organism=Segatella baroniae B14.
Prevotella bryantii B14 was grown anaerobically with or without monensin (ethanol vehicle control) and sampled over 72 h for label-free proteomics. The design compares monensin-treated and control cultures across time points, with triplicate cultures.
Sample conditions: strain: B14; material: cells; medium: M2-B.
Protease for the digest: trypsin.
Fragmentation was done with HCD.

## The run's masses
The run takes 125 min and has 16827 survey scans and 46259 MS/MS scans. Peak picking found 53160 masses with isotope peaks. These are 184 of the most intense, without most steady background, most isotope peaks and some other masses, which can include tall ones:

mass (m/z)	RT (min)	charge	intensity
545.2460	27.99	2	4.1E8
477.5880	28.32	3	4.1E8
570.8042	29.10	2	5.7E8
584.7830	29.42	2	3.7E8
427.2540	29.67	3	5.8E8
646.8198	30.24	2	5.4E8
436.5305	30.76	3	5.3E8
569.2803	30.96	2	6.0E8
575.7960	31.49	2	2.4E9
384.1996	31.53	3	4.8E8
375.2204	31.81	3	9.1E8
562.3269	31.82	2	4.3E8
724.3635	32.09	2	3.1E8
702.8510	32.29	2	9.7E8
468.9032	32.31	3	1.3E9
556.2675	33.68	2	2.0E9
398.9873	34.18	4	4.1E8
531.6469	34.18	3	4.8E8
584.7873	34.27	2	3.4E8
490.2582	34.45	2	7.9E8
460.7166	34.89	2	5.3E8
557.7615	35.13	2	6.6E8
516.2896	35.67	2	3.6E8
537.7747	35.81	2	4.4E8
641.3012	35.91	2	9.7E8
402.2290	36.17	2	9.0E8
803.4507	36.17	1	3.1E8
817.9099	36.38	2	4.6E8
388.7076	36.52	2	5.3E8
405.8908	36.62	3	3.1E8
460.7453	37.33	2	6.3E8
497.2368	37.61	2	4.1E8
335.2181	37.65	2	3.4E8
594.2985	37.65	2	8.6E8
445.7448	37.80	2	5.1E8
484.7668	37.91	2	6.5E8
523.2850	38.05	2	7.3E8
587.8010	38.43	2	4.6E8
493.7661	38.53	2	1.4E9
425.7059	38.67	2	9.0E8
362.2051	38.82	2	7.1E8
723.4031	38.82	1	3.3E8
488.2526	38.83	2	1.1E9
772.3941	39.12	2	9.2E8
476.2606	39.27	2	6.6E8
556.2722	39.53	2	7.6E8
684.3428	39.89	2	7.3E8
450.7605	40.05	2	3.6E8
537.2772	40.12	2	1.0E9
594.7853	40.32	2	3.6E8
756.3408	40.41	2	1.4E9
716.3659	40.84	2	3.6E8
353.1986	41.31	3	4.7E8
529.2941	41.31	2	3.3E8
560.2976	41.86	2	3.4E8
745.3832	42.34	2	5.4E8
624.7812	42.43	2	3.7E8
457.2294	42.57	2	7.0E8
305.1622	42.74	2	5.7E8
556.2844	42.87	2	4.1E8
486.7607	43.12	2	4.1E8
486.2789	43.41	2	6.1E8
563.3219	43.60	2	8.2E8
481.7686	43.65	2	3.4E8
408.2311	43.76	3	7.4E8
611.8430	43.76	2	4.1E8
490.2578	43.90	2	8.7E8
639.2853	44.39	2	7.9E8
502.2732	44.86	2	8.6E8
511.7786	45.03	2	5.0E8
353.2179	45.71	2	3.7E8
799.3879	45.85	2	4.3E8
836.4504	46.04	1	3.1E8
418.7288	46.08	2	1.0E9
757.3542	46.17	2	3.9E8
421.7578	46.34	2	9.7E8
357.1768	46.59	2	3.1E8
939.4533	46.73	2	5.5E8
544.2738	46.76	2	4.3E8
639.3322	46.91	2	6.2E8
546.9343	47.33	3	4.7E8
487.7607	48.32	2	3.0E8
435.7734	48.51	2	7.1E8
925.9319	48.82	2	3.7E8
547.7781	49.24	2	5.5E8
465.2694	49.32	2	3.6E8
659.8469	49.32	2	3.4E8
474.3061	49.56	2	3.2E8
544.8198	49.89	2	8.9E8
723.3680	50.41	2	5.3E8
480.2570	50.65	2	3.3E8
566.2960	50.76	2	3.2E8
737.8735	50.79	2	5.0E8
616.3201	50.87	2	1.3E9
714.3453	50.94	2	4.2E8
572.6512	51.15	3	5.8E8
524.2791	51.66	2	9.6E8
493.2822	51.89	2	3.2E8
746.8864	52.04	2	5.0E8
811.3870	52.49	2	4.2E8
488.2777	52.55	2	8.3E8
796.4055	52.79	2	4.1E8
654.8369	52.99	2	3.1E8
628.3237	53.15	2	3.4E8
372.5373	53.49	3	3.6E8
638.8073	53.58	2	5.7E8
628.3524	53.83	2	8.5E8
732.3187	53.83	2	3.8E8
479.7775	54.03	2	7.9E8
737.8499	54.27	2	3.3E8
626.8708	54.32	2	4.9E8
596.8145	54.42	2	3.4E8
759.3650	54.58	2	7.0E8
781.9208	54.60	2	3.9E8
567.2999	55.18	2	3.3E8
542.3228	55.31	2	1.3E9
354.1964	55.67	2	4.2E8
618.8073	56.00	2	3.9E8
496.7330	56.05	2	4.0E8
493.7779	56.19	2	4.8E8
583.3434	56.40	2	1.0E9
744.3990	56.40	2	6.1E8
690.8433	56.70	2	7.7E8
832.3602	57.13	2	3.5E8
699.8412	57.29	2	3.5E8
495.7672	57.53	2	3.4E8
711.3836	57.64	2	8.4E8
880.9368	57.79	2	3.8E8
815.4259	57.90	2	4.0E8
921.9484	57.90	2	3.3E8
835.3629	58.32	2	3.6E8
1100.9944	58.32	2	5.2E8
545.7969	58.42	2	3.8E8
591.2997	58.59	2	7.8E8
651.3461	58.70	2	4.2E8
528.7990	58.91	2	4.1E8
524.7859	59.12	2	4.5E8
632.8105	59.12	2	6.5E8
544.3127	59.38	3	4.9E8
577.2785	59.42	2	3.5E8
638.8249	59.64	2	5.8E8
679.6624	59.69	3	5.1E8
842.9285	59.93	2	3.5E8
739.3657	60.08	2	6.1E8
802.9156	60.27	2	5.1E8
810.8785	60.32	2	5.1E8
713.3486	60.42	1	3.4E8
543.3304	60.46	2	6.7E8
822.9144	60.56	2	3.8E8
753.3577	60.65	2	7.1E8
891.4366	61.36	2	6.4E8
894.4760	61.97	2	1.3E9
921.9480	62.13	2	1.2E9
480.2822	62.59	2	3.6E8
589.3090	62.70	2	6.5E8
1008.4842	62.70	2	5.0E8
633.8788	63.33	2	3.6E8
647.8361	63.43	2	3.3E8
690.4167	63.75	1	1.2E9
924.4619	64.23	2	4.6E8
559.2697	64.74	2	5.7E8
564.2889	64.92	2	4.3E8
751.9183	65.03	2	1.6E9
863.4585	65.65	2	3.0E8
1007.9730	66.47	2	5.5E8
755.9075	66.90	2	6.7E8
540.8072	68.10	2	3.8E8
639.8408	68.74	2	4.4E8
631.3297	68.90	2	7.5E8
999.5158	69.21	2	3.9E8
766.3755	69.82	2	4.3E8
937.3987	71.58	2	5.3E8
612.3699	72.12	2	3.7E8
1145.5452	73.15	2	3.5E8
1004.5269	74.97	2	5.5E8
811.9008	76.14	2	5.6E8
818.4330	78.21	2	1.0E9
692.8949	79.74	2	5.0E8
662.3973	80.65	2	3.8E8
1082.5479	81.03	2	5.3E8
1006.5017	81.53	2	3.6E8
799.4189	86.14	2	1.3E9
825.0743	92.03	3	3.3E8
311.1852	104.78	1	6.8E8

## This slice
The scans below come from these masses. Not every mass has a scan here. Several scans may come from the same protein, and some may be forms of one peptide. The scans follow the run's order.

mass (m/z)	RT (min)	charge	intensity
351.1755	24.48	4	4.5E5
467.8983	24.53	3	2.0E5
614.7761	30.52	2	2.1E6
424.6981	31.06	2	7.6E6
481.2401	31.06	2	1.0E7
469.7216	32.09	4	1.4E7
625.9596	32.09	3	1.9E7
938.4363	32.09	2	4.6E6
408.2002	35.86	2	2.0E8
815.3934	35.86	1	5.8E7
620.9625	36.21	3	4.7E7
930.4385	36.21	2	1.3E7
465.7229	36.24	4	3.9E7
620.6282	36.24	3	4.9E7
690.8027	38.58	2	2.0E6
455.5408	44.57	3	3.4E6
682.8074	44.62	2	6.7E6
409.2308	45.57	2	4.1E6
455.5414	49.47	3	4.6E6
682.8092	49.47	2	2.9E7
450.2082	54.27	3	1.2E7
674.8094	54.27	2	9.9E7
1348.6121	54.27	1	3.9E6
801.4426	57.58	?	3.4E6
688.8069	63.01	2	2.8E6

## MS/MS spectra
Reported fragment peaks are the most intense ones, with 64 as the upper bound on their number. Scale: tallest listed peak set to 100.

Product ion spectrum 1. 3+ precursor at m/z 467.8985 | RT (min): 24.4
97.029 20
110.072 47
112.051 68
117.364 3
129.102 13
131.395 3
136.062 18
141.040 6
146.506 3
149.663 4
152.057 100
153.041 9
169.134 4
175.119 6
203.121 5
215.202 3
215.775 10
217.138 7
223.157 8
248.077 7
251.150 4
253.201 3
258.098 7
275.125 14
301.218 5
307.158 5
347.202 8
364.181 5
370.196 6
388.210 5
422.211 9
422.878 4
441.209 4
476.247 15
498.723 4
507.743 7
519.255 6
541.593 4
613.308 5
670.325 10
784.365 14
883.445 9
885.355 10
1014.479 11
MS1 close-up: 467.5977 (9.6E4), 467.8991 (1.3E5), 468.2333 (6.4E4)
Top candidate: HHIMVNGHEATR
Probability: 99%
Matched peaks:
- 175.119: y1
- 347.202: y3
- 476.247: y4
- 613.308: y5
- 307.158: y5++
- 670.325: y6
- 784.365: y7
- 883.445: y8
- 1014.479: y9
- 507.743: y9++
- 422.211: y11+++
- 275.125: b2
- 388.210: b3
- 519.255: b4
- 370.196: b3-H2O
- 110.072: imm H

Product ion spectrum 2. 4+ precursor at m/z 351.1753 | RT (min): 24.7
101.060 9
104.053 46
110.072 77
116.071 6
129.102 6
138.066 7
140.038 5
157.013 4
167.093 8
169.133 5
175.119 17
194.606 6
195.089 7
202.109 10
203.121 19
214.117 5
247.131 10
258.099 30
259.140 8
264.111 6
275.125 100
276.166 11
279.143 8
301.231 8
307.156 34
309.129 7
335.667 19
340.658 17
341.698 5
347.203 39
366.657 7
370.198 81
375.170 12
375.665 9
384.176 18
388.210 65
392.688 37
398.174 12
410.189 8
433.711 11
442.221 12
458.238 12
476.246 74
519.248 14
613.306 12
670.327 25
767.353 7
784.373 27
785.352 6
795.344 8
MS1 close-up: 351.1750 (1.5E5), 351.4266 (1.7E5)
The same neutral mass as scan 1, at another charge and at about the same time. Shared peaks include that scan's b4, y1, y3, y4, y5, y5++, y6 and y7.
Top candidate: HHIMVNGHEATR
Probability: 99%
Matched peaks:
- 175.119: y1
- 276.166: y2
- 347.203: y3
- 476.246: y4
- 613.306: y5
- 307.156: y5++
- 670.327: y6
- 335.667: y6++
- 784.373: y7
- 392.688: y7++
- 442.221: y8++
- 275.125: b2
- 138.066: b2++
- 388.210: b3
- 194.606: b3++
- 519.248: b4
- 259.140: y2-NH3
- 458.238: y4-H2O
- 767.353: y7-NH3
- 384.176: y7-NH3++
- 433.711: y8-NH3++
- 370.198: b3-H2O
- 247.131: a2
- 167.093: internal-GH-CO
- 195.089: internal-GH
- 214.117: internal-VN
- 309.129: internal-NGH
- 104.053: imm M
- 110.072: imm H

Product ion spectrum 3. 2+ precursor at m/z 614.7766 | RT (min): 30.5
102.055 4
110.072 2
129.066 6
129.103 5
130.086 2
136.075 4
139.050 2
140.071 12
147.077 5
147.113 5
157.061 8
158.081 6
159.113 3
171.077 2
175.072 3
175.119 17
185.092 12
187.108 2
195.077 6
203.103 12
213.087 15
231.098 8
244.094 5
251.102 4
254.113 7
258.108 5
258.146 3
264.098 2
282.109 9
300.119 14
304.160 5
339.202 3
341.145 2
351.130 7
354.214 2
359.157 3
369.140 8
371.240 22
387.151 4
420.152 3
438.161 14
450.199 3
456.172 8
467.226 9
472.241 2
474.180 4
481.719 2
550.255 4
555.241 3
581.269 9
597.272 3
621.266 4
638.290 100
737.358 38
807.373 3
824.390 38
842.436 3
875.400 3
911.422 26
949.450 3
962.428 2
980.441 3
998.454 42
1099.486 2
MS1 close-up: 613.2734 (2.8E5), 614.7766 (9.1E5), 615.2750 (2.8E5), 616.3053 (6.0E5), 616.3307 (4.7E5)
Top candidate: ETSSSVGNYER
Probability: 99%
Matched peaks:
- 175.119: y1
- 304.160: y2
- 467.226: y3
- 581.269: y4
- 638.290: y5
- 737.358: y6
- 824.390: y7
- 911.422: y8
- 998.454: y9
- 550.255: y10++
- 231.098: b2
- 450.199: y3-NH3
- 621.266: y5-NH3
- 980.441: y9-H2O
- 213.087: b2-H2O
- 300.119: b3-H2O
- 387.151: b4-H2O
- 474.180: b5-H2O
- 102.055: a1
- 203.103: a2
- 147.077: internal-SS-CO
- 157.061: internal-SS-H2O
- 159.113: internal-SV-CO
- 175.072: internal-SS
- 187.108: internal-SV
- 136.075: imm Y

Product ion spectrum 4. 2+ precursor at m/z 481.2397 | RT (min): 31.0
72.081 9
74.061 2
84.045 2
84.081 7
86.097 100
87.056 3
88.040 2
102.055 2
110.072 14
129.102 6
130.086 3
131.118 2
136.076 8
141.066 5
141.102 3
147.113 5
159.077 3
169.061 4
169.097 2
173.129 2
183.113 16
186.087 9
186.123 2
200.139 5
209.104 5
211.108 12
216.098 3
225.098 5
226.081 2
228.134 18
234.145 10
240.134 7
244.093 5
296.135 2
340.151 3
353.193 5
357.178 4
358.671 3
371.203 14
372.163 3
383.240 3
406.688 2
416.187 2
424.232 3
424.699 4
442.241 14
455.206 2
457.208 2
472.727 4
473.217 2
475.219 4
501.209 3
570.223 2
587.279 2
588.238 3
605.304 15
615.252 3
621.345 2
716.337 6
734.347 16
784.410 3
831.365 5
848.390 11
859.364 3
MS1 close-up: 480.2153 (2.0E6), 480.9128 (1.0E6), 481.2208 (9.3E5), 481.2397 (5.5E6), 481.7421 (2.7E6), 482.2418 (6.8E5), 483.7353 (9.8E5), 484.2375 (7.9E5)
Top candidate: LNEYAHSK
Probability: 99%
Matched peaks:
- 147.113: y1
- 234.145: y2
- 371.203: y3
- 442.241: y4
- 605.304: y5
- 734.347: y6
- 848.390: y7
- 424.699: y7++
- 228.134: b2
- 357.178: b3
- 129.102: y1-H2O
- 130.086: y1-NH3
- 353.193: y3-H2O
- 424.232: y4-H2O
- 716.337: y6-H2O
- 358.671: y6-H2O++
- 831.365: y7-NH3
- 416.187: y7-NH3++
- 211.108: b2-NH3
- 340.151: b3-NH3
- 200.139: a2
- 472.727: precursor-NH3++
- 209.104: internal-AH
- 216.098: internal-NE-CO
- 225.098: internal-HS
- 226.081: internal-NE-H2O
- 244.093: internal-NE
- 296.135: internal-AHS
- 501.209: internal-EYAH
- 84.045: imm E-H2O
- 84.081: imm K-NH3
- 86.097: imm L/I
- 87.056: imm N
- 102.055: imm E
- 110.072: imm H
- 136.076: imm Y

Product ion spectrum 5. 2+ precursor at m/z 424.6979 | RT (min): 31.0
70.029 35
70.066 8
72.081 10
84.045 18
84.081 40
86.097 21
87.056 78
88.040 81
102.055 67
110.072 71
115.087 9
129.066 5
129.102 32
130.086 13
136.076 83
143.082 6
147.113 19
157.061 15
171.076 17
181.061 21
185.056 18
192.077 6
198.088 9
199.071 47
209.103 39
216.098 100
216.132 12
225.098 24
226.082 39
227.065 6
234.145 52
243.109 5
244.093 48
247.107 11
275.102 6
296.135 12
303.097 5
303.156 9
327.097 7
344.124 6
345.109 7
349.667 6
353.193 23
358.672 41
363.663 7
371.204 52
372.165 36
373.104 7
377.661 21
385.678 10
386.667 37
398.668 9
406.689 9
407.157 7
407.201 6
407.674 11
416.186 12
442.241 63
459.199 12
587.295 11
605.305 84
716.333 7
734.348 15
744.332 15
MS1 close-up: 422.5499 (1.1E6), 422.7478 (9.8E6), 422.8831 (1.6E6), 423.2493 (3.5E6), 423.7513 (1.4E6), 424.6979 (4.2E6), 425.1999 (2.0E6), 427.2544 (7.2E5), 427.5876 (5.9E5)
Compared with scan 4, the neutral mass is about 113.08 Da lighter. The two peak together, so the shorter may have broken off the longer in the ion source. The peaks in common include that scan's y1, y2, y3, y4, y5 and y6. Shifted by that mass: scan 4's b3 to 244.093 (b2 here).
Top candidate: NEYAHSK
Probability: 99%
Matched peaks:
- 147.113: y1
- 234.145: y2
- 371.204: y3
- 442.241: y4
- 605.305: y5
- 303.156: y5++
- 734.348: y6
- 244.093: b2
- 407.157: b3
- 129.102: y1-H2O
- 130.086: y1-NH3
- 216.132: y2-H2O
- 353.193: y3-H2O
- 587.295: y5-H2O
- 716.333: y6-H2O
- 358.672: y6-H2O++
- 226.082: b2-H2O
- 227.065: b2-NH3
- 87.056: a1
- 216.098: a2
- 416.186: precursor-NH3++
- 209.103: internal-AH
- 225.098: internal-HS
- 296.135: internal-AHS
- 372.165: internal-YAH
- 459.199: internal-YAHS
- 84.045: imm E-H2O
- 84.081: imm K-NH3
- 102.055: imm E
- 110.072: imm H
- 136.076: imm Y

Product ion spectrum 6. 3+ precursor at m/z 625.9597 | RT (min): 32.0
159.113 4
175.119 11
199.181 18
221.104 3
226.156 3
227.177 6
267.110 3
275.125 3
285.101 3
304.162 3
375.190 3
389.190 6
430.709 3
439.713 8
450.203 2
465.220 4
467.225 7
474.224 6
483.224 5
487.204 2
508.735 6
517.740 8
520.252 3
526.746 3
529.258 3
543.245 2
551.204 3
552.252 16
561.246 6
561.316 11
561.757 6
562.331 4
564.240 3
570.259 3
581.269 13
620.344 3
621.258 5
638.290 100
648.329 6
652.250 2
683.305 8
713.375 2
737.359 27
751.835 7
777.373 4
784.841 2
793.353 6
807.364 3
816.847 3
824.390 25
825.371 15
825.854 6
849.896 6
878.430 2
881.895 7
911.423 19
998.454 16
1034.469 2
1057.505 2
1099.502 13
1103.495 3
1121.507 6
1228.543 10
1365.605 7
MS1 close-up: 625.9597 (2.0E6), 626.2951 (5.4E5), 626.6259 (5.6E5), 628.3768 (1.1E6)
Compared with scan 3, the neutral mass is about 647.32 Da heavier. The peaks in common include scan 3's y2, y3, y4, y5, y6, y7, y8 and y9.
Top candidate: ILM(+15.99)HHETSSSVGNYER
Probability: 99%
Matched peaks:
- 175.119: y1
- 304.162: y2
- 467.225: y3
- 581.269: y4
- 638.290: y5
- 737.359: y6
- 824.390: y7
- 911.423: y8
- 998.454: y9
- 1099.502: y10
- 1228.543: y11
- 1365.605: y12
- 683.305: y12++
- 751.835: y13++
- 881.895: y15++
- 227.177: b2
- 648.329: b5
- 777.373: b6
- 389.190: b6++
- 439.713: b7++
- 526.746: b9++
- 570.259: b10++
- 450.203: y3-NH3
- 564.240: y4-NH3
- 621.258: y5-NH3
- 807.364: y7-NH3
- 816.847: y14-NH3++
- 849.896: y15-CH4SO++
- 713.375: b6-CH4SO
- 430.709: b7-H2O++
- 474.224: b8-H2O++
- 1034.469: b9-H2O
- 517.740: b9-H2O++
- 1121.507: b10-H2O
- 199.181: a2
- 267.110: internal-HE
- 275.125: internal-HH
- 285.101: internal-M(+15.99)H
- 551.204: internal-M(+15.99)HHE

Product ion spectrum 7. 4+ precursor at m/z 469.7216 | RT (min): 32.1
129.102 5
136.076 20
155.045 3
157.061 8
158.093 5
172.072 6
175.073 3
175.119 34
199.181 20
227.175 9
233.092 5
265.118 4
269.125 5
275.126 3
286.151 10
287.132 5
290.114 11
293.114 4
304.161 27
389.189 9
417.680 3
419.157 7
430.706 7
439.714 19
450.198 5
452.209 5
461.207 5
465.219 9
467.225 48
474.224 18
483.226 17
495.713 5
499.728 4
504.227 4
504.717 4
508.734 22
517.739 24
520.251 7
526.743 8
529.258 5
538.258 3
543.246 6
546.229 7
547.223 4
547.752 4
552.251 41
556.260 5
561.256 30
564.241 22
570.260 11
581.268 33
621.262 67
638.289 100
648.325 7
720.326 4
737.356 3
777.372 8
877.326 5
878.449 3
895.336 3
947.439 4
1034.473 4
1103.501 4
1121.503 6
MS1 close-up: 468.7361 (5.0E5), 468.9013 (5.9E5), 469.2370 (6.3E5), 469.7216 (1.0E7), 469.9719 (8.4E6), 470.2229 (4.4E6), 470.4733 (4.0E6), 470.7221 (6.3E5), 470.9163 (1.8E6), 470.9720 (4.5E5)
Same neutral mass as scan 6, at another charge and at about the same time. Recurring here: scan 6's b9++, b10++, y1, y2, y3, y4, y5 and y6.
Top candidate: ILM(+15.99)HHETSSSVGNYER
Probability: 98%
Matched peaks:
- 175.119: y1
- 304.161: y2
- 467.225: y3
- 581.268: y4
- 638.289: y5
- 737.356: y6
- 499.728: y9++
- 227.175: b2
- 648.325: b5
- 777.372: b6
- 389.189: b6++
- 439.714: b7++
- 483.226: b8++
- 526.743: b9++
- 570.260: b10++
- 158.093: y1-NH3
- 286.151: y2-H2O
- 287.132: y2-NH3
- 450.198: y3-NH3
- 564.241: y4-NH3
- 621.262: y5-NH3
- 720.326: y6-NH3
- 430.706: b7-H2O++
- 947.439: b8-H2O
- 474.224: b8-H2O++
- 1034.473: b9-H2O
- 517.739: b9-H2O++
- 1121.503: b10-H2O
- 561.256: b10-H2O++
- 199.181: a2
- 465.219: precursor-H2O++++
- 157.061: internal-SS-H2O
- 172.072: internal-GN
- 175.073: internal-SS
- 265.118: internal-YE-CO
- 275.126: internal-HH
- 293.114: internal-YE
- 136.076: imm Y

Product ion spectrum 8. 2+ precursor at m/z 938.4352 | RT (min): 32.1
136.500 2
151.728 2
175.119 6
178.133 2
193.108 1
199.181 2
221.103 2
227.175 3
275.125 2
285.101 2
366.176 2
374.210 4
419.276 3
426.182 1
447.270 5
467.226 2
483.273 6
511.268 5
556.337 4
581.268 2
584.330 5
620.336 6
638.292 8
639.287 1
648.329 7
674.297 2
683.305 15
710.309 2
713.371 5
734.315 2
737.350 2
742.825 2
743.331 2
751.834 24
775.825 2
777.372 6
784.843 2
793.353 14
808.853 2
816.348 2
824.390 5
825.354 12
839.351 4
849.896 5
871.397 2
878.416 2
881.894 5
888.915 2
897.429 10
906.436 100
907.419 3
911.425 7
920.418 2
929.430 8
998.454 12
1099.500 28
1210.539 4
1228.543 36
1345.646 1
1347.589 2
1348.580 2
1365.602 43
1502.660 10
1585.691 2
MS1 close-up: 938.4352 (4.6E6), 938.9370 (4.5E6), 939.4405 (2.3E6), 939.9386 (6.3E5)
The same neutral mass as scan 6, at another charge and at about the same time. Recurring here: scan 6's y8, y9, y10, y11, y12, y12++, y13++ and y15++.
Top candidate: ILM(+15.99)HHETSSSVGNYER
Probability: 99%
Matched peaks:
- 175.119: y1
- 467.226: y3
- 581.268: y4
- 638.292: y5
- 824.390: y7
- 911.425: y8
- 998.454: y9
- 1099.500: y10
- 1228.543: y11
- 1365.602: y12
- 683.305: y12++
- 1502.660: y13
- 751.834: y13++
- 825.354: y14++
- 881.894: y15++
- 227.175: b2
- 374.210: b3
- 511.268: b4
- 648.329: b5
- 777.372: b6
- 878.416: b7
- 1210.539: y11-H2O
- 1347.589: y12-H2O
- 1348.580: y12-NH3
- 674.297: y12-H2O++
- 742.825: y13-H2O++
- 1585.691: y14-CH4SO
- 793.353: y14-CH4SO++
- 816.348: y14-H2O++
- 849.896: y15-CH4SO++
- 447.270: b4-CH4SO
- 584.330: b5-CH4SO
- 713.371: b6-CH4SO
- 1345.646: b13-CH4SO
- 199.181: a2
- 483.273: a4
- 620.336: a5
- 906.436: precursor-CH4SO++
- 929.430: precursor-H2O++
- 275.125: internal-HH
- 285.101: internal-M(+15.99)H
- 743.331: y13-H2O++ isotope

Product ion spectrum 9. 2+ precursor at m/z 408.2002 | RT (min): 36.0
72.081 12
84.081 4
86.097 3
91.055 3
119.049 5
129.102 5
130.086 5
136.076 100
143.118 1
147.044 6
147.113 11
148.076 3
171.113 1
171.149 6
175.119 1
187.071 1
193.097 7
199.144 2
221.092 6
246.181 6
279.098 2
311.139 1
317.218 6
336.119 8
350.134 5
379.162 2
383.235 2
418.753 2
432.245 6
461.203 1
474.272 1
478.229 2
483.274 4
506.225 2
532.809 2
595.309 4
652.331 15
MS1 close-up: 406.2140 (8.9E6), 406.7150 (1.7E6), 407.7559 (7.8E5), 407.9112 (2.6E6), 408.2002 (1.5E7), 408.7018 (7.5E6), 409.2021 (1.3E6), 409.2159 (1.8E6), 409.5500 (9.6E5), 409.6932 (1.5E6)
Top candidate: YGYDAVK
Probability: 99%
Matched peaks:
- 147.113: y1
- 246.181: y2
- 317.218: y3
- 432.245: y4
- 595.309: y5
- 652.331: y6
- 221.092: b2
- 129.102: y1-H2O
- 130.086: y1-NH3
- 193.097: a2
- 143.118: internal-AV-CO
- 171.113: internal-AV
- 187.071: internal-DA
- 279.098: internal-YD
- 336.119: internal-GYD
- 350.134: internal-YDA
- 72.081: imm V
- 84.081: imm K-NH3
- 136.076: imm Y

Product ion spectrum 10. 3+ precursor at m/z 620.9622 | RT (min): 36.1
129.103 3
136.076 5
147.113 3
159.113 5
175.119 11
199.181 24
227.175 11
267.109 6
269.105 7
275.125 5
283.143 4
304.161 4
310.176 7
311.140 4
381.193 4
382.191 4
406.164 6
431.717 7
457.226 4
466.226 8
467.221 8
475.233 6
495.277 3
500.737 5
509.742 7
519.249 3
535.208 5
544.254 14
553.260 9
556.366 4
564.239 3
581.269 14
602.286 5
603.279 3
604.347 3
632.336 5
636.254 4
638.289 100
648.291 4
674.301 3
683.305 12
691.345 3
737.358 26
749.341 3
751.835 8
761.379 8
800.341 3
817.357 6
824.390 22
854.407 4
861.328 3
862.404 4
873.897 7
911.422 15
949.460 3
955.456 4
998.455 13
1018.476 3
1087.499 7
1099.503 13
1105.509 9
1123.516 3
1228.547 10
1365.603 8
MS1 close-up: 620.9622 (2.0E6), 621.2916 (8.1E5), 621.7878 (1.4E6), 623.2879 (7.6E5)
Top candidate: ILMHHETSSSVGNYER picked at isotope +1
Probability: 99%
Matched peaks:
- 175.119: y1
- 304.161: y2
- 467.221: y3
- 581.269: y4
- 638.289: y5
- 737.358: y6
- 824.390: y7
- 911.422: y8
- 998.455: y9
- 1099.503: y10
- 1228.547: y11
- 1365.603: y12
- 683.305: y12++
- 751.835: y13++
- 817.357: y14++
- 873.897: y15++
- 227.175: b2
- 495.277: b4
- 632.336: b5
- 761.379: b6
- 381.193: b6++
- 431.717: b7++
- 949.460: b8
- 475.233: b8++
- 1123.516: b10
- 564.239: y4-NH3
- 674.301: y12-H2O++
- 466.226: b8-H2O++
- 1018.476: b9-H2O
- 509.742: b9-H2O++
- 1105.509: b10-H2O
- 553.260: b10-H2O++
- 199.181: a2
- 267.109: internal-HE
- 269.105: internal-MH
- 275.125: internal-HH
- 382.191: internal-LMH
- 406.164: internal-MHH
- 519.249: internal-LMHH
- 535.208: internal-MHHE
- 136.076: imm Y

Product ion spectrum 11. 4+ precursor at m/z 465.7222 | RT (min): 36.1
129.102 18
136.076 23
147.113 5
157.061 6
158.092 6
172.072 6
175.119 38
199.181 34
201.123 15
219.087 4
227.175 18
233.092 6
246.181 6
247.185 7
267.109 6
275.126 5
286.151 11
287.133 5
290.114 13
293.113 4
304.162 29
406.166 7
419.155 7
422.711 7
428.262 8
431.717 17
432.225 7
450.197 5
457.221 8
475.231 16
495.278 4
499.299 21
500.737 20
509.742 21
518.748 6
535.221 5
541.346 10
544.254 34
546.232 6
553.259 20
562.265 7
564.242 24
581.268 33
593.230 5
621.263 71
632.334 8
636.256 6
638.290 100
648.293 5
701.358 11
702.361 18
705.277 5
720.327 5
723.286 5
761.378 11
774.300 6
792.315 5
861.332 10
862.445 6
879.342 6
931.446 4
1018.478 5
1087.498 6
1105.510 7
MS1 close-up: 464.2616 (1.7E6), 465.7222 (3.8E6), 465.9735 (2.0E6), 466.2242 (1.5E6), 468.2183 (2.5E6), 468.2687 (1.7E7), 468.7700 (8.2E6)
Against scan 8, this peptide measures about 16.00 Da lighter. Recurring here: that scan's b2, y1, y4 and y5. Shifted by that mass: scan 8's b4 to 495.278, b5 to 632.334, b6 to 761.378.
Top candidate: ILMHHETSSSVGNYER
Probability: 99%
Matched peaks:
- 175.119: y1
- 304.162: y2
- 581.268: y4
- 638.290: y5
- 227.175: b2
- 495.278: b4
- 632.334: b5
- 761.378: b6
- 431.717: b7++
- 475.231: b8++
- 518.748: b9++
- 562.265: b10++
- 158.092: y1-NH3
- 286.151: y2-H2O
- 287.133: y2-NH3
- 450.197: y3-NH3
- 564.242: y4-NH3
- 621.263: y5-NH3
- 720.327: y6-NH3
- 422.711: b7-H2O++
- 931.446: b8-H2O
- 1018.478: b9-H2O
- 509.742: b9-H2O++
- 1105.510: b10-H2O
- 553.259: b10-H2O++
- 199.181: a2
- 172.072: internal-GN
- 267.109: internal-HE
- 275.126: internal-HH
- 293.113: internal-YE
- 406.166: internal-MHH
- 136.076: imm Y

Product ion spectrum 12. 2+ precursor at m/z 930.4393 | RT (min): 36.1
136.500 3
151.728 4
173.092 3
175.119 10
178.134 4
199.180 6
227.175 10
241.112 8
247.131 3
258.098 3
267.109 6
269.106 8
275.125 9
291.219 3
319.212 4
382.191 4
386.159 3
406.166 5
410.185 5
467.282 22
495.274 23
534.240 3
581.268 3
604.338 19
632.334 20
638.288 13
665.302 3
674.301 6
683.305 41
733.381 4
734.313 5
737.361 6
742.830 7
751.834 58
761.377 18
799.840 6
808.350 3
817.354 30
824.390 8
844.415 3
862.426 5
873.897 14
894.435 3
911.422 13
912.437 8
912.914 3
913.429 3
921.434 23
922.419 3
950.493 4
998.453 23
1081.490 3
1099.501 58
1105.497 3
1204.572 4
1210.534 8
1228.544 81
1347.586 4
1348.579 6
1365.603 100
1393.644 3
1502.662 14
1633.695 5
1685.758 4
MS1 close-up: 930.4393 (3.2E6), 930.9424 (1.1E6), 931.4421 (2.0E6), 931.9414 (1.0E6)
The same neutral mass as scan 11, in a different charge state and at about the same time. Recurring here: that scan's b2, b4, b5, b6, y1, y4 and y5.
Top candidate: ILMHHETSSSVGNYER
Probability: 99%
Matched peaks:
- 175.119: y1
- 581.268: y4
- 638.288: y5
- 737.361: y6
- 824.390: y7
- 911.422: y8
- 998.453: y9
- 1099.501: y10
- 1228.544: y11
- 1365.603: y12
- 683.305: y12++
- 1502.662: y13
- 751.834: y13++
- 1633.695: y14
- 817.354: y14++
- 873.897: y15++
- 227.175: b2
- 495.274: b4
- 632.334: b5
- 761.377: b6
- 862.426: b7
- 1393.644: b13
- 1685.758: b15
- 1081.490: y10-H2O
- 1210.534: y11-H2O
- 1347.586: y12-H2O
- 1348.579: y12-NH3
- 674.301: y12-H2O++
- 742.830: y13-H2O++
- 808.350: y14-H2O++
- 844.415: b7-H2O
- 1204.572: b11-H2O
- 199.180: a2
- 467.282: a4
- 604.338: a5
- 733.381: a6
- 921.434: precursor-H2O++
- 241.112: internal-MH-CO
- 247.131: internal-HH-CO
- 267.109: internal-HE
- 269.106: internal-MH
- 275.125: internal-HH
- 382.191: internal-LMH
- 406.166: internal-MHH

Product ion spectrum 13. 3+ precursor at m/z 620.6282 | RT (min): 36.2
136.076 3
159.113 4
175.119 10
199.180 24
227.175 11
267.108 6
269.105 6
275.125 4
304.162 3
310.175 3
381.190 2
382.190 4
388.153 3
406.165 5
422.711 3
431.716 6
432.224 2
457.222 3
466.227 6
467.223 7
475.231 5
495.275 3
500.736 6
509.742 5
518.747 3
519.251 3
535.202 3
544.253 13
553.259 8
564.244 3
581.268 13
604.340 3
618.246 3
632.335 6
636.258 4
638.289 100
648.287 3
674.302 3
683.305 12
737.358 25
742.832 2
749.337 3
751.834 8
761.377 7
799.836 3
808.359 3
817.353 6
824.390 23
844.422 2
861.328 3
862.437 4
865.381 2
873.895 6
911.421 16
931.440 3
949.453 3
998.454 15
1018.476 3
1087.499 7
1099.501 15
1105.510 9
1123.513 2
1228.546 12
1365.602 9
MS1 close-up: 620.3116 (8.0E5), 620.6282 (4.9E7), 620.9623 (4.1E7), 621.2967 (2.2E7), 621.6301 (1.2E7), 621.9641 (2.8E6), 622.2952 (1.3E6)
The same neutral mass as scan 12, in a different charge state and at about the same time. The peaks in common include that scan's y9, y10, y11, y12, y12++, y13++, y14++ and y15++.
Top candidate: ILMHHETSSSVGNYER
Probability: 99%
Matched peaks:
- 175.119: y1
- 304.162: y2
- 467.223: y3
- 581.268: y4
- 638.289: y5
- 737.358: y6
- 824.390: y7
- 911.421: y8
- 998.454: y9
- 1099.501: y10
- 1228.546: y11
- 1365.602: y12
- 683.305: y12++
- 751.834: y13++
- 817.353: y14++
- 873.895: y15++
- 227.175: b2
- 495.275: b4
- 632.335: b5
- 761.377: b6
- 381.190: b6++
- 431.716: b7++
- 949.453: b8
- 475.231: b8++
- 518.747: b9++
- 1123.513: b10
- 564.244: y4-NH3
- 674.302: y12-H2O++
- 742.832: y13-H2O++
- 865.381: y15-NH3++
- 422.711: b7-H2O++
- 931.440: b8-H2O
- 466.227: b8-H2O++
- 1018.476: b9-H2O
- 509.742: b9-H2O++
- 1105.510: b10-H2O
- 553.259: b10-H2O++
- 199.180: a2
- 604.340: a5
- 267.108: internal-HE
- 269.105: internal-MH
- 275.125: internal-HH
- 382.190: internal-LMH
- 406.165: internal-MHH
- 519.251: internal-LMHH
- 136.076: imm Y

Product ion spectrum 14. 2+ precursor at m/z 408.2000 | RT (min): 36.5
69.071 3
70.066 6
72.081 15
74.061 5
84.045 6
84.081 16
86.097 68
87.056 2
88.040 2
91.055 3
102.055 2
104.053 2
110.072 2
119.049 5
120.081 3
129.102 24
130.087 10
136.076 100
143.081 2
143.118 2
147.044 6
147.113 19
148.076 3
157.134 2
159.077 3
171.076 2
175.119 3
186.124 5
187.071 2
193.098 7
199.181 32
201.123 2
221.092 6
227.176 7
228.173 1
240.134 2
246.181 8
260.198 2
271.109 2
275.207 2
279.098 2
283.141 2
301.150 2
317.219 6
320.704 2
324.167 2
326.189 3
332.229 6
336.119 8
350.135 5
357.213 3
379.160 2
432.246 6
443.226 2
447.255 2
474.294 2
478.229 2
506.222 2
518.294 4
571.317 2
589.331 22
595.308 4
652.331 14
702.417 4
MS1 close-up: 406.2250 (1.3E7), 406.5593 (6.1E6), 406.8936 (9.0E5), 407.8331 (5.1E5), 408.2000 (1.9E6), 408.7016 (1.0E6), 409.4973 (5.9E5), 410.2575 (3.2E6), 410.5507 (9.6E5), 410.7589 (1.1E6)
The same precursor as scan 9 and at about the same time. The peaks in common include that scan's b2, y1, y2, y3, y4, y5 and y6.
Top candidate: YGYDAVK
Probability: 99%
Matched peaks:
- 147.113: y1
- 246.181: y2
- 317.219: y3
- 432.246: y4
- 595.308: y5
- 652.331: y6
- 221.092: b2
- 129.102: y1-H2O
- 130.087: y1-NH3
- 228.173: y2-H2O
- 193.098: a2
- 336.119: internal-GYD
- 350.135: internal-YDA
- 72.081: imm V
- 84.081: imm K-NH3
- 88.040: imm D
- 136.076: imm Y

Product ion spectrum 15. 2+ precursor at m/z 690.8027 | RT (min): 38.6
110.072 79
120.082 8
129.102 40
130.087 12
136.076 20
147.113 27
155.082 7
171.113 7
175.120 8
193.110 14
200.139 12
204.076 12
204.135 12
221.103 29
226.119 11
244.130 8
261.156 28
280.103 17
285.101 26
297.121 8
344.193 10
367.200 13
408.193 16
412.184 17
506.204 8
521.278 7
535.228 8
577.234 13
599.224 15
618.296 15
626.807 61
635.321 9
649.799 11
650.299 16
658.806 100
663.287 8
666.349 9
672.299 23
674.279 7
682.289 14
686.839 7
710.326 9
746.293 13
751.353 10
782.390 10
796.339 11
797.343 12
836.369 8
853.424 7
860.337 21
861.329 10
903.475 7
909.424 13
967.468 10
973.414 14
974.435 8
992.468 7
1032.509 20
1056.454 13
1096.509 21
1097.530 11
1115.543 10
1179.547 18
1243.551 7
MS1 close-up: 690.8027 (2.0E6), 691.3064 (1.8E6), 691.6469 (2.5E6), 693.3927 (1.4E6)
Top candidate: HM(+15.99)ENAFNLM(+15.99)NK
Probability: 99%
Matched peaks:
- 147.113: y1
- 261.156: y2
- 408.193: y3
- 521.278: y4
- 635.321: y5
- 782.390: y6
- 853.424: y7
- 967.468: y8
- 1096.509: y9
- 1243.551: y10
- 285.101: b2
- 599.224: b5
- 746.293: b6
- 860.337: b7
- 973.414: b8
- 129.102: y1-H2O
- 130.087: y1-NH3
- 244.130: y2-NH3
- 344.193: y3-CH4SO
- 618.296: y5-NH3
- 903.475: y8-CH4SO
- 1032.509: y9-CH4SO
- 1179.547: y10-CH4SO
- 221.103: b2-CH4SO
- 535.228: b5-CH4SO
- 796.339: b7-CH4SO
- 909.424: b8-CH4SO
- 1056.454: b9-CH4SO
- 658.806: precursor-CH4SO++
- 682.289: precursor-NH3++
- 110.072: imm H
- 120.082: imm F

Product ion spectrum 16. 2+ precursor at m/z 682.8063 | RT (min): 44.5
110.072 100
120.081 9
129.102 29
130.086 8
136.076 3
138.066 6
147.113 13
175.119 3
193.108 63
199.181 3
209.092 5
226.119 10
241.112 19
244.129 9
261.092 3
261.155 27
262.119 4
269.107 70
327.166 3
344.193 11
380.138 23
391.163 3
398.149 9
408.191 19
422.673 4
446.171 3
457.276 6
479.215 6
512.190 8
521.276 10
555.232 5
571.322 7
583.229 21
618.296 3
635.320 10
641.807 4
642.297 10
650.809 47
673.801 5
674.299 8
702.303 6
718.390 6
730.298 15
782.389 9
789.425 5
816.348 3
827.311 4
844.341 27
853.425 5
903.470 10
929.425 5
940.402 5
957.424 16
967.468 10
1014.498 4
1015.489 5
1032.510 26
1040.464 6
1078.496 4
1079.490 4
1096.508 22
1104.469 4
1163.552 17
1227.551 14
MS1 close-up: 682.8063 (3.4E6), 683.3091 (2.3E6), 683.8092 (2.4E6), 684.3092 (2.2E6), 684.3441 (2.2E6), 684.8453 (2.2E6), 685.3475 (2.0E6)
Relative to scan 15, the neutral mass is about 15.99 Da lighter. Recurring here: scan 15's y2, y3, y4, y5, y6, y7, y8 and y9. Moved by the same mass: that scan's b2 to 269.107, b5 to 583.229, b6 to 730.298, b7 to 844.341, b8 to 957.424.
Top candidate: HMENAFNLM(+15.99)NK
Probability: 99%
Matched peaks:
- 147.113: y1
- 261.155: y2
- 408.191: y3
- 521.276: y4
- 635.320: y5
- 782.389: y6
- 853.425: y7
- 967.468: y8
- 1096.508: y9
- 1227.551: y10
- 269.107: b2
- 398.149: b3
- 512.190: b4
- 583.229: b5
- 730.298: b6
- 844.341: b7
- 422.673: b7++
- 957.424: b8
- 479.215: b8++
- 1104.469: b9
- 129.102: y1-H2O
- 130.086: y1-NH3
- 244.129: y2-NH3
- 344.193: y3-CH4SO
- 391.163: y3-NH3
- 457.276: y4-CH4SO
- 571.322: y5-CH4SO
- 618.296: y5-NH3
- 718.390: y6-CH4SO
- 789.425: y7-CH4SO
- 903.470: y8-CH4SO
- 1032.510: y9-CH4SO
- 1078.496: y9-H2O
- 1079.490: y9-NH3
- 1163.552: y10-CH4SO
- 380.138: b3-H2O
- 827.311: b7-NH3
- 940.402: b8-NH3
- 1040.464: b9-CH4SO
- 241.112: a2
- 555.232: a5
- 702.303: a6
- 816.348: a7
- 929.425: a8
- 650.809: precursor-CH4SO++
- 673.801: precursor-H2O++
- 674.299: precursor-NH3++
- 261.092: internal-ME
- 262.119: internal-FN
- 446.171: internal-MENA
- 110.072: imm H
- 120.081: imm F

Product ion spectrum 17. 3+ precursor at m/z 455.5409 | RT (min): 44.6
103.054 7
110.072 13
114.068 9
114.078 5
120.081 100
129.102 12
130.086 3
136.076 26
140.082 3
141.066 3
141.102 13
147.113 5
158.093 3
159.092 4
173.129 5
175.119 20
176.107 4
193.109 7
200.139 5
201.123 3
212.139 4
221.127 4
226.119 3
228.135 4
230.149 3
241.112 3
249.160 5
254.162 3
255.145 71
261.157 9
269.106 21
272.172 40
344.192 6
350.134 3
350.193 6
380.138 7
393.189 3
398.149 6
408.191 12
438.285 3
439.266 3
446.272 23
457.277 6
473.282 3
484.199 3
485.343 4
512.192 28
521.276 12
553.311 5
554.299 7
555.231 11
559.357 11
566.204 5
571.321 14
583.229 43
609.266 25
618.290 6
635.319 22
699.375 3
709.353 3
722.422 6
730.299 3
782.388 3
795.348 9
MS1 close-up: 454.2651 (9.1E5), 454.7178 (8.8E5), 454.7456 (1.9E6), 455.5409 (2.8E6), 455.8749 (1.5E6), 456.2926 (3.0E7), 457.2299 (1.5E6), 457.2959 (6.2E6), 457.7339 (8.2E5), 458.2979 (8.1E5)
The same neutral mass as scan 16, at another charge and at about the same time. Recurring here: that scan's b5, b6, y1, y2, y3, y4, y5 and y6.
Top candidate: HMENAFNLM(+15.99)NK
Probability: 99%
Matched peaks:
- 147.113: y1
- 261.157: y2
- 408.191: y3
- 521.276: y4
- 635.319: y5
- 782.388: y6
- 269.106: b2
- 398.149: b3
- 512.192: b4
- 583.229: b5
- 730.299: b6
- 129.102: y1-H2O
- 130.086: y1-NH3
- 344.192: y3-CH4SO
- 457.277: y4-CH4SO
- 571.321: y5-CH4SO
- 618.290: y5-NH3
- 380.138: b3-H2O
- 566.204: b5-NH3
- 241.112: a2
- 484.199: a4
- 555.231: a5
- 200.139: internal-NL-CO
- 228.135: internal-NL
- 110.072: imm H
- 120.081: imm F

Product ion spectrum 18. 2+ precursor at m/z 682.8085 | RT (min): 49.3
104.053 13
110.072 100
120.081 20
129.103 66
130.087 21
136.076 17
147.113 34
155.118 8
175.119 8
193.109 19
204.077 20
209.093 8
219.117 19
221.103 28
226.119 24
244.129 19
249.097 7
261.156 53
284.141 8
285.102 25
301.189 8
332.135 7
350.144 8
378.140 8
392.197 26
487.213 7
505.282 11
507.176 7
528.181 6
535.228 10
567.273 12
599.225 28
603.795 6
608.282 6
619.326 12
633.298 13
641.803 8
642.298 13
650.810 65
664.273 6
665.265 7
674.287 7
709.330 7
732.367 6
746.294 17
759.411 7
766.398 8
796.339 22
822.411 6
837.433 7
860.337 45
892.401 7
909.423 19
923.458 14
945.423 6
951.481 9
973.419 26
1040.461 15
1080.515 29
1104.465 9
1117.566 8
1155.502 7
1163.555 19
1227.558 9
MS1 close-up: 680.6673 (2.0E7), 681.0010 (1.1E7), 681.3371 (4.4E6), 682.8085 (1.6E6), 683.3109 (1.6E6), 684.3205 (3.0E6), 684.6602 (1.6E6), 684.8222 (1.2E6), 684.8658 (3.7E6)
Same precursor as scan 16, but 5 min later. A modification may sit on another residue here, which would move the fragments between the two sites. Shared peaks include that scan's b9, y1, y2 and y10.
Top candidate: HM(+15.99)ENAFNLMNK
Probability: 99%
Matched peaks:
- 147.113: y1
- 261.156: y2
- 392.197: y3
- 505.282: y4
- 619.326: y5
- 766.398: y6
- 837.433: y7
- 951.481: y8
- 1080.515: y9
- 1227.558: y10
- 285.102: b2
- 528.181: b4
- 599.225: b5
- 746.294: b6
- 860.337: b7
- 973.419: b8
- 487.213: b8++
- 1104.465: b9
- 129.103: y1-H2O
- 130.087: y1-NH3
- 244.129: y2-NH3
- 1163.555: y10-CH4SO
- 221.103: b2-CH4SO
- 350.144: b3-CH4SO
- 535.228: b5-CH4SO
- 796.339: b7-CH4SO
- 909.423: b8-CH4SO
- 1040.461: b9-CH4SO
- 945.423: a8
- 650.810: precursor-CH4SO++
- 674.287: precursor-NH3++
- 104.053: imm M
- 110.072: imm H
- 120.081: imm F

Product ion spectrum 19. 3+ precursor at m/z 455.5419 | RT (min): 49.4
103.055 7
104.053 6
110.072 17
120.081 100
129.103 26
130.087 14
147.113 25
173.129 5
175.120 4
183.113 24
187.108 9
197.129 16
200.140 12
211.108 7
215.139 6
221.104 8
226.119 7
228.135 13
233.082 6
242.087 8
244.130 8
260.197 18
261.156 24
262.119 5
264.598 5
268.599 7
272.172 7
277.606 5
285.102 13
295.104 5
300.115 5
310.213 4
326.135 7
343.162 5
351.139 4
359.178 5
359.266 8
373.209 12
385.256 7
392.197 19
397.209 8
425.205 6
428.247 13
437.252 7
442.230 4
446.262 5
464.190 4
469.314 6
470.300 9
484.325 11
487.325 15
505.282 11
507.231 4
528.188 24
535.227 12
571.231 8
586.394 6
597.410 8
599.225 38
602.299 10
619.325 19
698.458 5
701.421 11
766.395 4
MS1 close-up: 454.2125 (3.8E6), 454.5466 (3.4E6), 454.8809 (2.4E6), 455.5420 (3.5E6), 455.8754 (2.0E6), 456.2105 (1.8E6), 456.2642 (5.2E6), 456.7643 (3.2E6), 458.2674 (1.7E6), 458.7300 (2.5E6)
Same neutral mass as scan 18, at another charge and at about the same time. Recurring here: that scan's b4, b5, y1, y2, y3, y4, y5 and y6.
Top candidate: HM(+15.99)ENAFNLMNK
Probability: 99%
Matched peaks:
- 147.113: y1
- 261.156: y2
- 392.197: y3
- 505.282: y4
- 619.325: y5
- 766.395: y6
- 285.102: b2
- 528.188: b4
- 264.598: b4++
- 599.225: b5
- 300.115: b5++
- 129.103: y1-H2O
- 130.087: y1-NH3
- 244.130: y2-NH3
- 602.299: y5-NH3
- 221.104: b2-CH4SO
- 464.190: b4-CH4SO
- 535.227: b5-CH4SO
- 571.231: a5
- 200.140: internal-NL-CO
- 228.135: internal-NL
- 262.119: internal-FN
- 359.178: internal-NLM
- 104.053: imm M
- 110.072: imm H
- 120.081: imm F

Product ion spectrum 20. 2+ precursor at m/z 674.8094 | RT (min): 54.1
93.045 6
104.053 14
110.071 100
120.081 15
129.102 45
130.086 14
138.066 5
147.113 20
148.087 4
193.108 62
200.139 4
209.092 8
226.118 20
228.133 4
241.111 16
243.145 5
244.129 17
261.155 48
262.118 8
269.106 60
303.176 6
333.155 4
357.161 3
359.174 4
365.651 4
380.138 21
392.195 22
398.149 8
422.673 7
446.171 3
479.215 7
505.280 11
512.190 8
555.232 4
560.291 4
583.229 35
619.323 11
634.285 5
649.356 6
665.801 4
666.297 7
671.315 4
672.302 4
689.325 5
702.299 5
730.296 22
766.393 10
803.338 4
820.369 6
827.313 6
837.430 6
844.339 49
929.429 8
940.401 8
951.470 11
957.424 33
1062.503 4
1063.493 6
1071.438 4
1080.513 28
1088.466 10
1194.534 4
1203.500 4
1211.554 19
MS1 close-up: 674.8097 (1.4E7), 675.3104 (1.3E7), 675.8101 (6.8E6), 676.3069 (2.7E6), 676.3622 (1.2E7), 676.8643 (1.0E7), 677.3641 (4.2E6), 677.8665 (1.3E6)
Compared with scan 16, this peptide measures about 15.99 Da lighter. The peaks in common include scan 16's b5, b6, b7, b7++, b8, b8++, y1 and y2. Shifted by that mass: that scan's b9 to 1088.466, y3 to 392.195, y4 to 505.280, y5 to 619.323, y6 to 766.393.
Top candidate: HMENAFNLMNK
Probability: 99%
Matched peaks:
- 147.113: y1
- 261.155: y2
- 392.195: y3
- 505.280: y4
- 619.323: y5
- 766.393: y6
- 837.430: y7
- 951.470: y8
- 1080.513: y9
- 1211.554: y10
- 269.106: b2
- 398.149: b3
- 512.190: b4
- 583.229: b5
- 730.296: b6
- 365.651: b6++
- 844.339: b7
- 422.673: b7++
- 957.424: b8
- 479.215: b8++
- 1088.466: b9
- 129.102: y1-H2O
- 130.086: y1-NH3
- 243.145: y2-H2O
- 244.129: y2-NH3
- 1062.503: y9-H2O
- 1063.493: y9-NH3
- 1194.534: y10-NH3
- 380.138: b3-H2O
- 827.313: b7-NH3
- 940.401: b8-NH3
- 1071.438: b9-NH3
- 241.111: a2
- 555.232: a5
- 702.299: a6
- 929.429: a8
- 665.801: precursor-H2O++
- 666.297: precursor-NH3++
- 200.139: internal-NL-CO
- 228.133: internal-NL
- 262.118: internal-FN
- 333.155: internal-NAF
- 359.174: internal-NLM
- 446.171: internal-MENA
- 104.053: imm M
- 110.071: imm H
- 120.081: imm F

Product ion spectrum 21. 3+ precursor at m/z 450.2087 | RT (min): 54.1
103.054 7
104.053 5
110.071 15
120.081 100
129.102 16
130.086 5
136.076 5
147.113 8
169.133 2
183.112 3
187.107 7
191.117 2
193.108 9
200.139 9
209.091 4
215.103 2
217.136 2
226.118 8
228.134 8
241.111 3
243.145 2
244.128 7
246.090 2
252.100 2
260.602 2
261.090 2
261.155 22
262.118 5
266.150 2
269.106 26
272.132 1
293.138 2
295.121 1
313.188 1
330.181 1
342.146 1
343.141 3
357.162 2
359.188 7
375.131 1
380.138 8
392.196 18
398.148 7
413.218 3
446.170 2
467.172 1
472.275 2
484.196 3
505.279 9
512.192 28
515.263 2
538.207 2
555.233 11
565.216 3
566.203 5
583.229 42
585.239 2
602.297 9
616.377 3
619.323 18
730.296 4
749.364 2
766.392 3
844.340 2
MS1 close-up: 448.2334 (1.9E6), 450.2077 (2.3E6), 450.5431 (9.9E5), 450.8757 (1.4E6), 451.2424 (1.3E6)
The same neutral mass as scan 20, at another charge and at about the same time. The peaks in common include that scan's b6, b7, y1, y2, y3, y4, y5 and y6.
Top candidate: HMENAFNLMNK
Probability: 99%
Matched peaks:
- 147.113: y1
- 261.155: y2
- 392.196: y3
- 505.279: y4
- 619.323: y5
- 766.392: y6
- 269.106: b2
- 398.148: b3
- 512.192: b4
- 583.229: b5
- 730.296: b6
- 844.340: b7
- 129.102: y1-H2O
- 130.086: y1-NH3
- 243.145: y2-H2O
- 244.128: y2-NH3
- 602.297: y5-NH3
- 749.364: y6-NH3
- 380.138: b3-H2O
- 565.216: b5-H2O
- 566.203: b5-NH3
- 241.111: a2
- 484.196: a4
- 555.233: a5
- 200.139: internal-NL-CO
- 228.134: internal-NL
- 246.090: internal-MN
- 261.090: internal-ME
- 262.118: internal-FN
- 375.131: internal-MEN
- 446.170: internal-MENA
- 104.053: imm M
- 110.071: imm H
- 120.081: imm F

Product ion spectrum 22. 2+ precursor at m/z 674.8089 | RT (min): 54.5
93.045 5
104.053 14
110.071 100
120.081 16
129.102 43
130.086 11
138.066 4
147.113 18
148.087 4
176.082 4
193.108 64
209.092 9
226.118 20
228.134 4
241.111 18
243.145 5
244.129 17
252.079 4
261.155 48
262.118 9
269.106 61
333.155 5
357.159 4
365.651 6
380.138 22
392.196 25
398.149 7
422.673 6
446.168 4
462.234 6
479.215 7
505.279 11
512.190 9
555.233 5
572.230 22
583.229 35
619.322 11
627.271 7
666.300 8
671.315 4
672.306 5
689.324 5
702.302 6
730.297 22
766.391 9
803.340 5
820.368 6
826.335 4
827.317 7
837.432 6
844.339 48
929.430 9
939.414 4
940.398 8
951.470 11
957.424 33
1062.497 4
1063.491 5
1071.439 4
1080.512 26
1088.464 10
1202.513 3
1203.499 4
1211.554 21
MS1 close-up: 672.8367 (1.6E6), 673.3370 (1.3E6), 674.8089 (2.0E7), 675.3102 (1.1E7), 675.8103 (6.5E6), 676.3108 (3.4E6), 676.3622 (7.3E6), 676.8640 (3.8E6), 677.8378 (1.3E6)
Same precursor as scan 20 and at about the same time. Recurring here: scan 20's y3, y4, y5, y6, y7, y8, y9 and y10.
Top candidate: HMENAFNLMNK
Probability: 99%
Matched peaks:
- 147.113: y1
- 261.155: y2
- 392.196: y3
- 505.279: y4
- 619.322: y5
- 766.391: y6
- 837.432: y7
- 951.470: y8
- 1080.512: y9
- 1211.554: y10
- 269.106: b2
- 398.149: b3
- 512.190: b4
- 583.229: b5
- 730.297: b6
- 365.651: b6++
- 844.339: b7
- 422.673: b7++
- 957.424: b8
- 479.215: b8++
- 1088.464: b9
- 1202.513: b10
- 129.102: y1-H2O
- 130.086: y1-NH3
- 243.145: y2-H2O
- 244.129: y2-NH3
- 1062.497: y9-H2O
- 1063.491: y9-NH3
- 380.138: b3-H2O
- 826.335: b7-H2O
- 827.317: b7-NH3
- 939.414: b8-H2O
- 940.398: b8-NH3
- 1071.439: b9-NH3
- 241.111: a2
- 555.233: a5
- 702.302: a6
- 929.430: a8
- 666.300: precursor-NH3++
- 228.134: internal-NL
- 262.118: internal-FN
- 333.155: internal-NAF
- 446.168: internal-MENA
- 104.053: imm M
- 110.071: imm H
- 120.081: imm F

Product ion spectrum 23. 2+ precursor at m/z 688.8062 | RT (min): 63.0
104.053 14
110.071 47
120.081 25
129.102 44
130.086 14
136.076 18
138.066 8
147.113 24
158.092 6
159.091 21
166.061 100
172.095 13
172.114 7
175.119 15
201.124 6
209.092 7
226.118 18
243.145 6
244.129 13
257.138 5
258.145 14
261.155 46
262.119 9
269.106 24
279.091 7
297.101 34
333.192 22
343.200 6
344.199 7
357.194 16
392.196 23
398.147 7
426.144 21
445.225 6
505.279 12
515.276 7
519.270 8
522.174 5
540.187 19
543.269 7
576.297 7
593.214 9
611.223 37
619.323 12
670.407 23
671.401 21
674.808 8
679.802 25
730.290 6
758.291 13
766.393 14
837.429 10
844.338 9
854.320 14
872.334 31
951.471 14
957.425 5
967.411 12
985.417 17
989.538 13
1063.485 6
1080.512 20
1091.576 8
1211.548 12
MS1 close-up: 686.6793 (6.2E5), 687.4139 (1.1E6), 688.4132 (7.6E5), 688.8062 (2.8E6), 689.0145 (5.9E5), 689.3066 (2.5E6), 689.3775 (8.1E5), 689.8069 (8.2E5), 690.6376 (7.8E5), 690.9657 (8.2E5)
Against scan 21, this peptide measures about 27.99 Da heavier. Shared peaks include scan 21's y1, y2, y3, y4, y5 and y6. Moved by the same mass: that scan's b2 to 297.101, b3 to 426.144, b4 to 540.187, b5 to 611.223, b6 to 758.291.
Top candidate: (+27.99)-HMENAFNLMNK
Probability: 90%
Matched peaks:
- 147.113: y1
- 261.155: y2
- 392.196: y3
- 505.279: y4
- 619.323: y5
- 766.393: y6
- 837.429: y7
- 951.471: y8
- 1080.512: y9
- 1211.548: y10
- 166.061: b1
- 297.101: b2
- 426.144: b3
- 540.187: b4
- 611.223: b5
- 758.291: b6
- 872.334: b7
- 985.417: b8
- 129.102: y1-H2O
- 130.086: y1-NH3
- 243.145: y2-H2O
- 244.129: y2-NH3
- 1063.485: y9-NH3
- 279.091: b2-H2O
- 522.174: b4-H2O
- 593.214: b5-H2O
- 854.320: b7-H2O
- 967.411: b8-H2O
- 138.066: a1
- 269.106: a2
- 398.147: a3
- 844.338: a7
- 957.425: a8
- 679.802: precursor-H2O++
- 262.119: internal-FN
- 104.053: imm M
- 110.071: imm H
- 120.081: imm F

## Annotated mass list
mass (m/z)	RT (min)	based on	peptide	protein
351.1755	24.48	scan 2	HHIMVNGHEATR	susB
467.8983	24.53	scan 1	HHIMVNGHEATR	susB
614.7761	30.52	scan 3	ETSSSVGNYER	susB
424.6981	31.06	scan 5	NEYAHSK	susB
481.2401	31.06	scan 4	LNEYAHSK	susB
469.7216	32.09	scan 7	ILM(+15.99)HHETSSSVGNYER	susB
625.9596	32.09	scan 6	ILM(+15.99)HHETSSSVGNYER	susB
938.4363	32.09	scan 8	ILM(+15.99)HHETSSSVGNYER	susB
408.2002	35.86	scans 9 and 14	YGYDAVK	susB
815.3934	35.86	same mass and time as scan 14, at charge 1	YGYDAVK	susB
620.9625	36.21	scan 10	ILMHHETSSSVGNYER picked at isotope +1	susB
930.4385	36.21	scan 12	ILMHHETSSSVGNYER	susB
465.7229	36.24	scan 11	ILMHHETSSSVGNYER	susB
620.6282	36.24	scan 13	ILMHHETSSSVGNYER	susB
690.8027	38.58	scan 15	HM(+15.99)ENAFNLM(+15.99)NK	susB
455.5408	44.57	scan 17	HMENAFNLM(+15.99)NK	susB
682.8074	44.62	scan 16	HMENAFNLM(+15.99)NK	susB
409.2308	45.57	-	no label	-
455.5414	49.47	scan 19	HM(+15.99)ENAFNLMNK	susB
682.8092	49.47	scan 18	HM(+15.99)ENAFNLMNK	susB
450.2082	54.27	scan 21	HMENAFNLMNK	susB
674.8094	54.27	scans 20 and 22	HMENAFNLMNK	susB
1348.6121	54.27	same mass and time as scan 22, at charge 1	HMENAFNLMNK	susB
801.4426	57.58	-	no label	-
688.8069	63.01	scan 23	(+27.99)-HMENAFNLMNK	susB

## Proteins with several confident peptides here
- Scans 1, 2, 3, 4, 5, 6, 7, 8, 9, 10, 11, 12, 13, 14, 15, 16, 17, 18, 19, 20, 21, 22 and 23: 7 peptides of Alpha-glucosidase (susB, D8DXY7, Segatella baroniae). These scans cover residues 408-415, 419-452 and 485-496 of its 710 residues.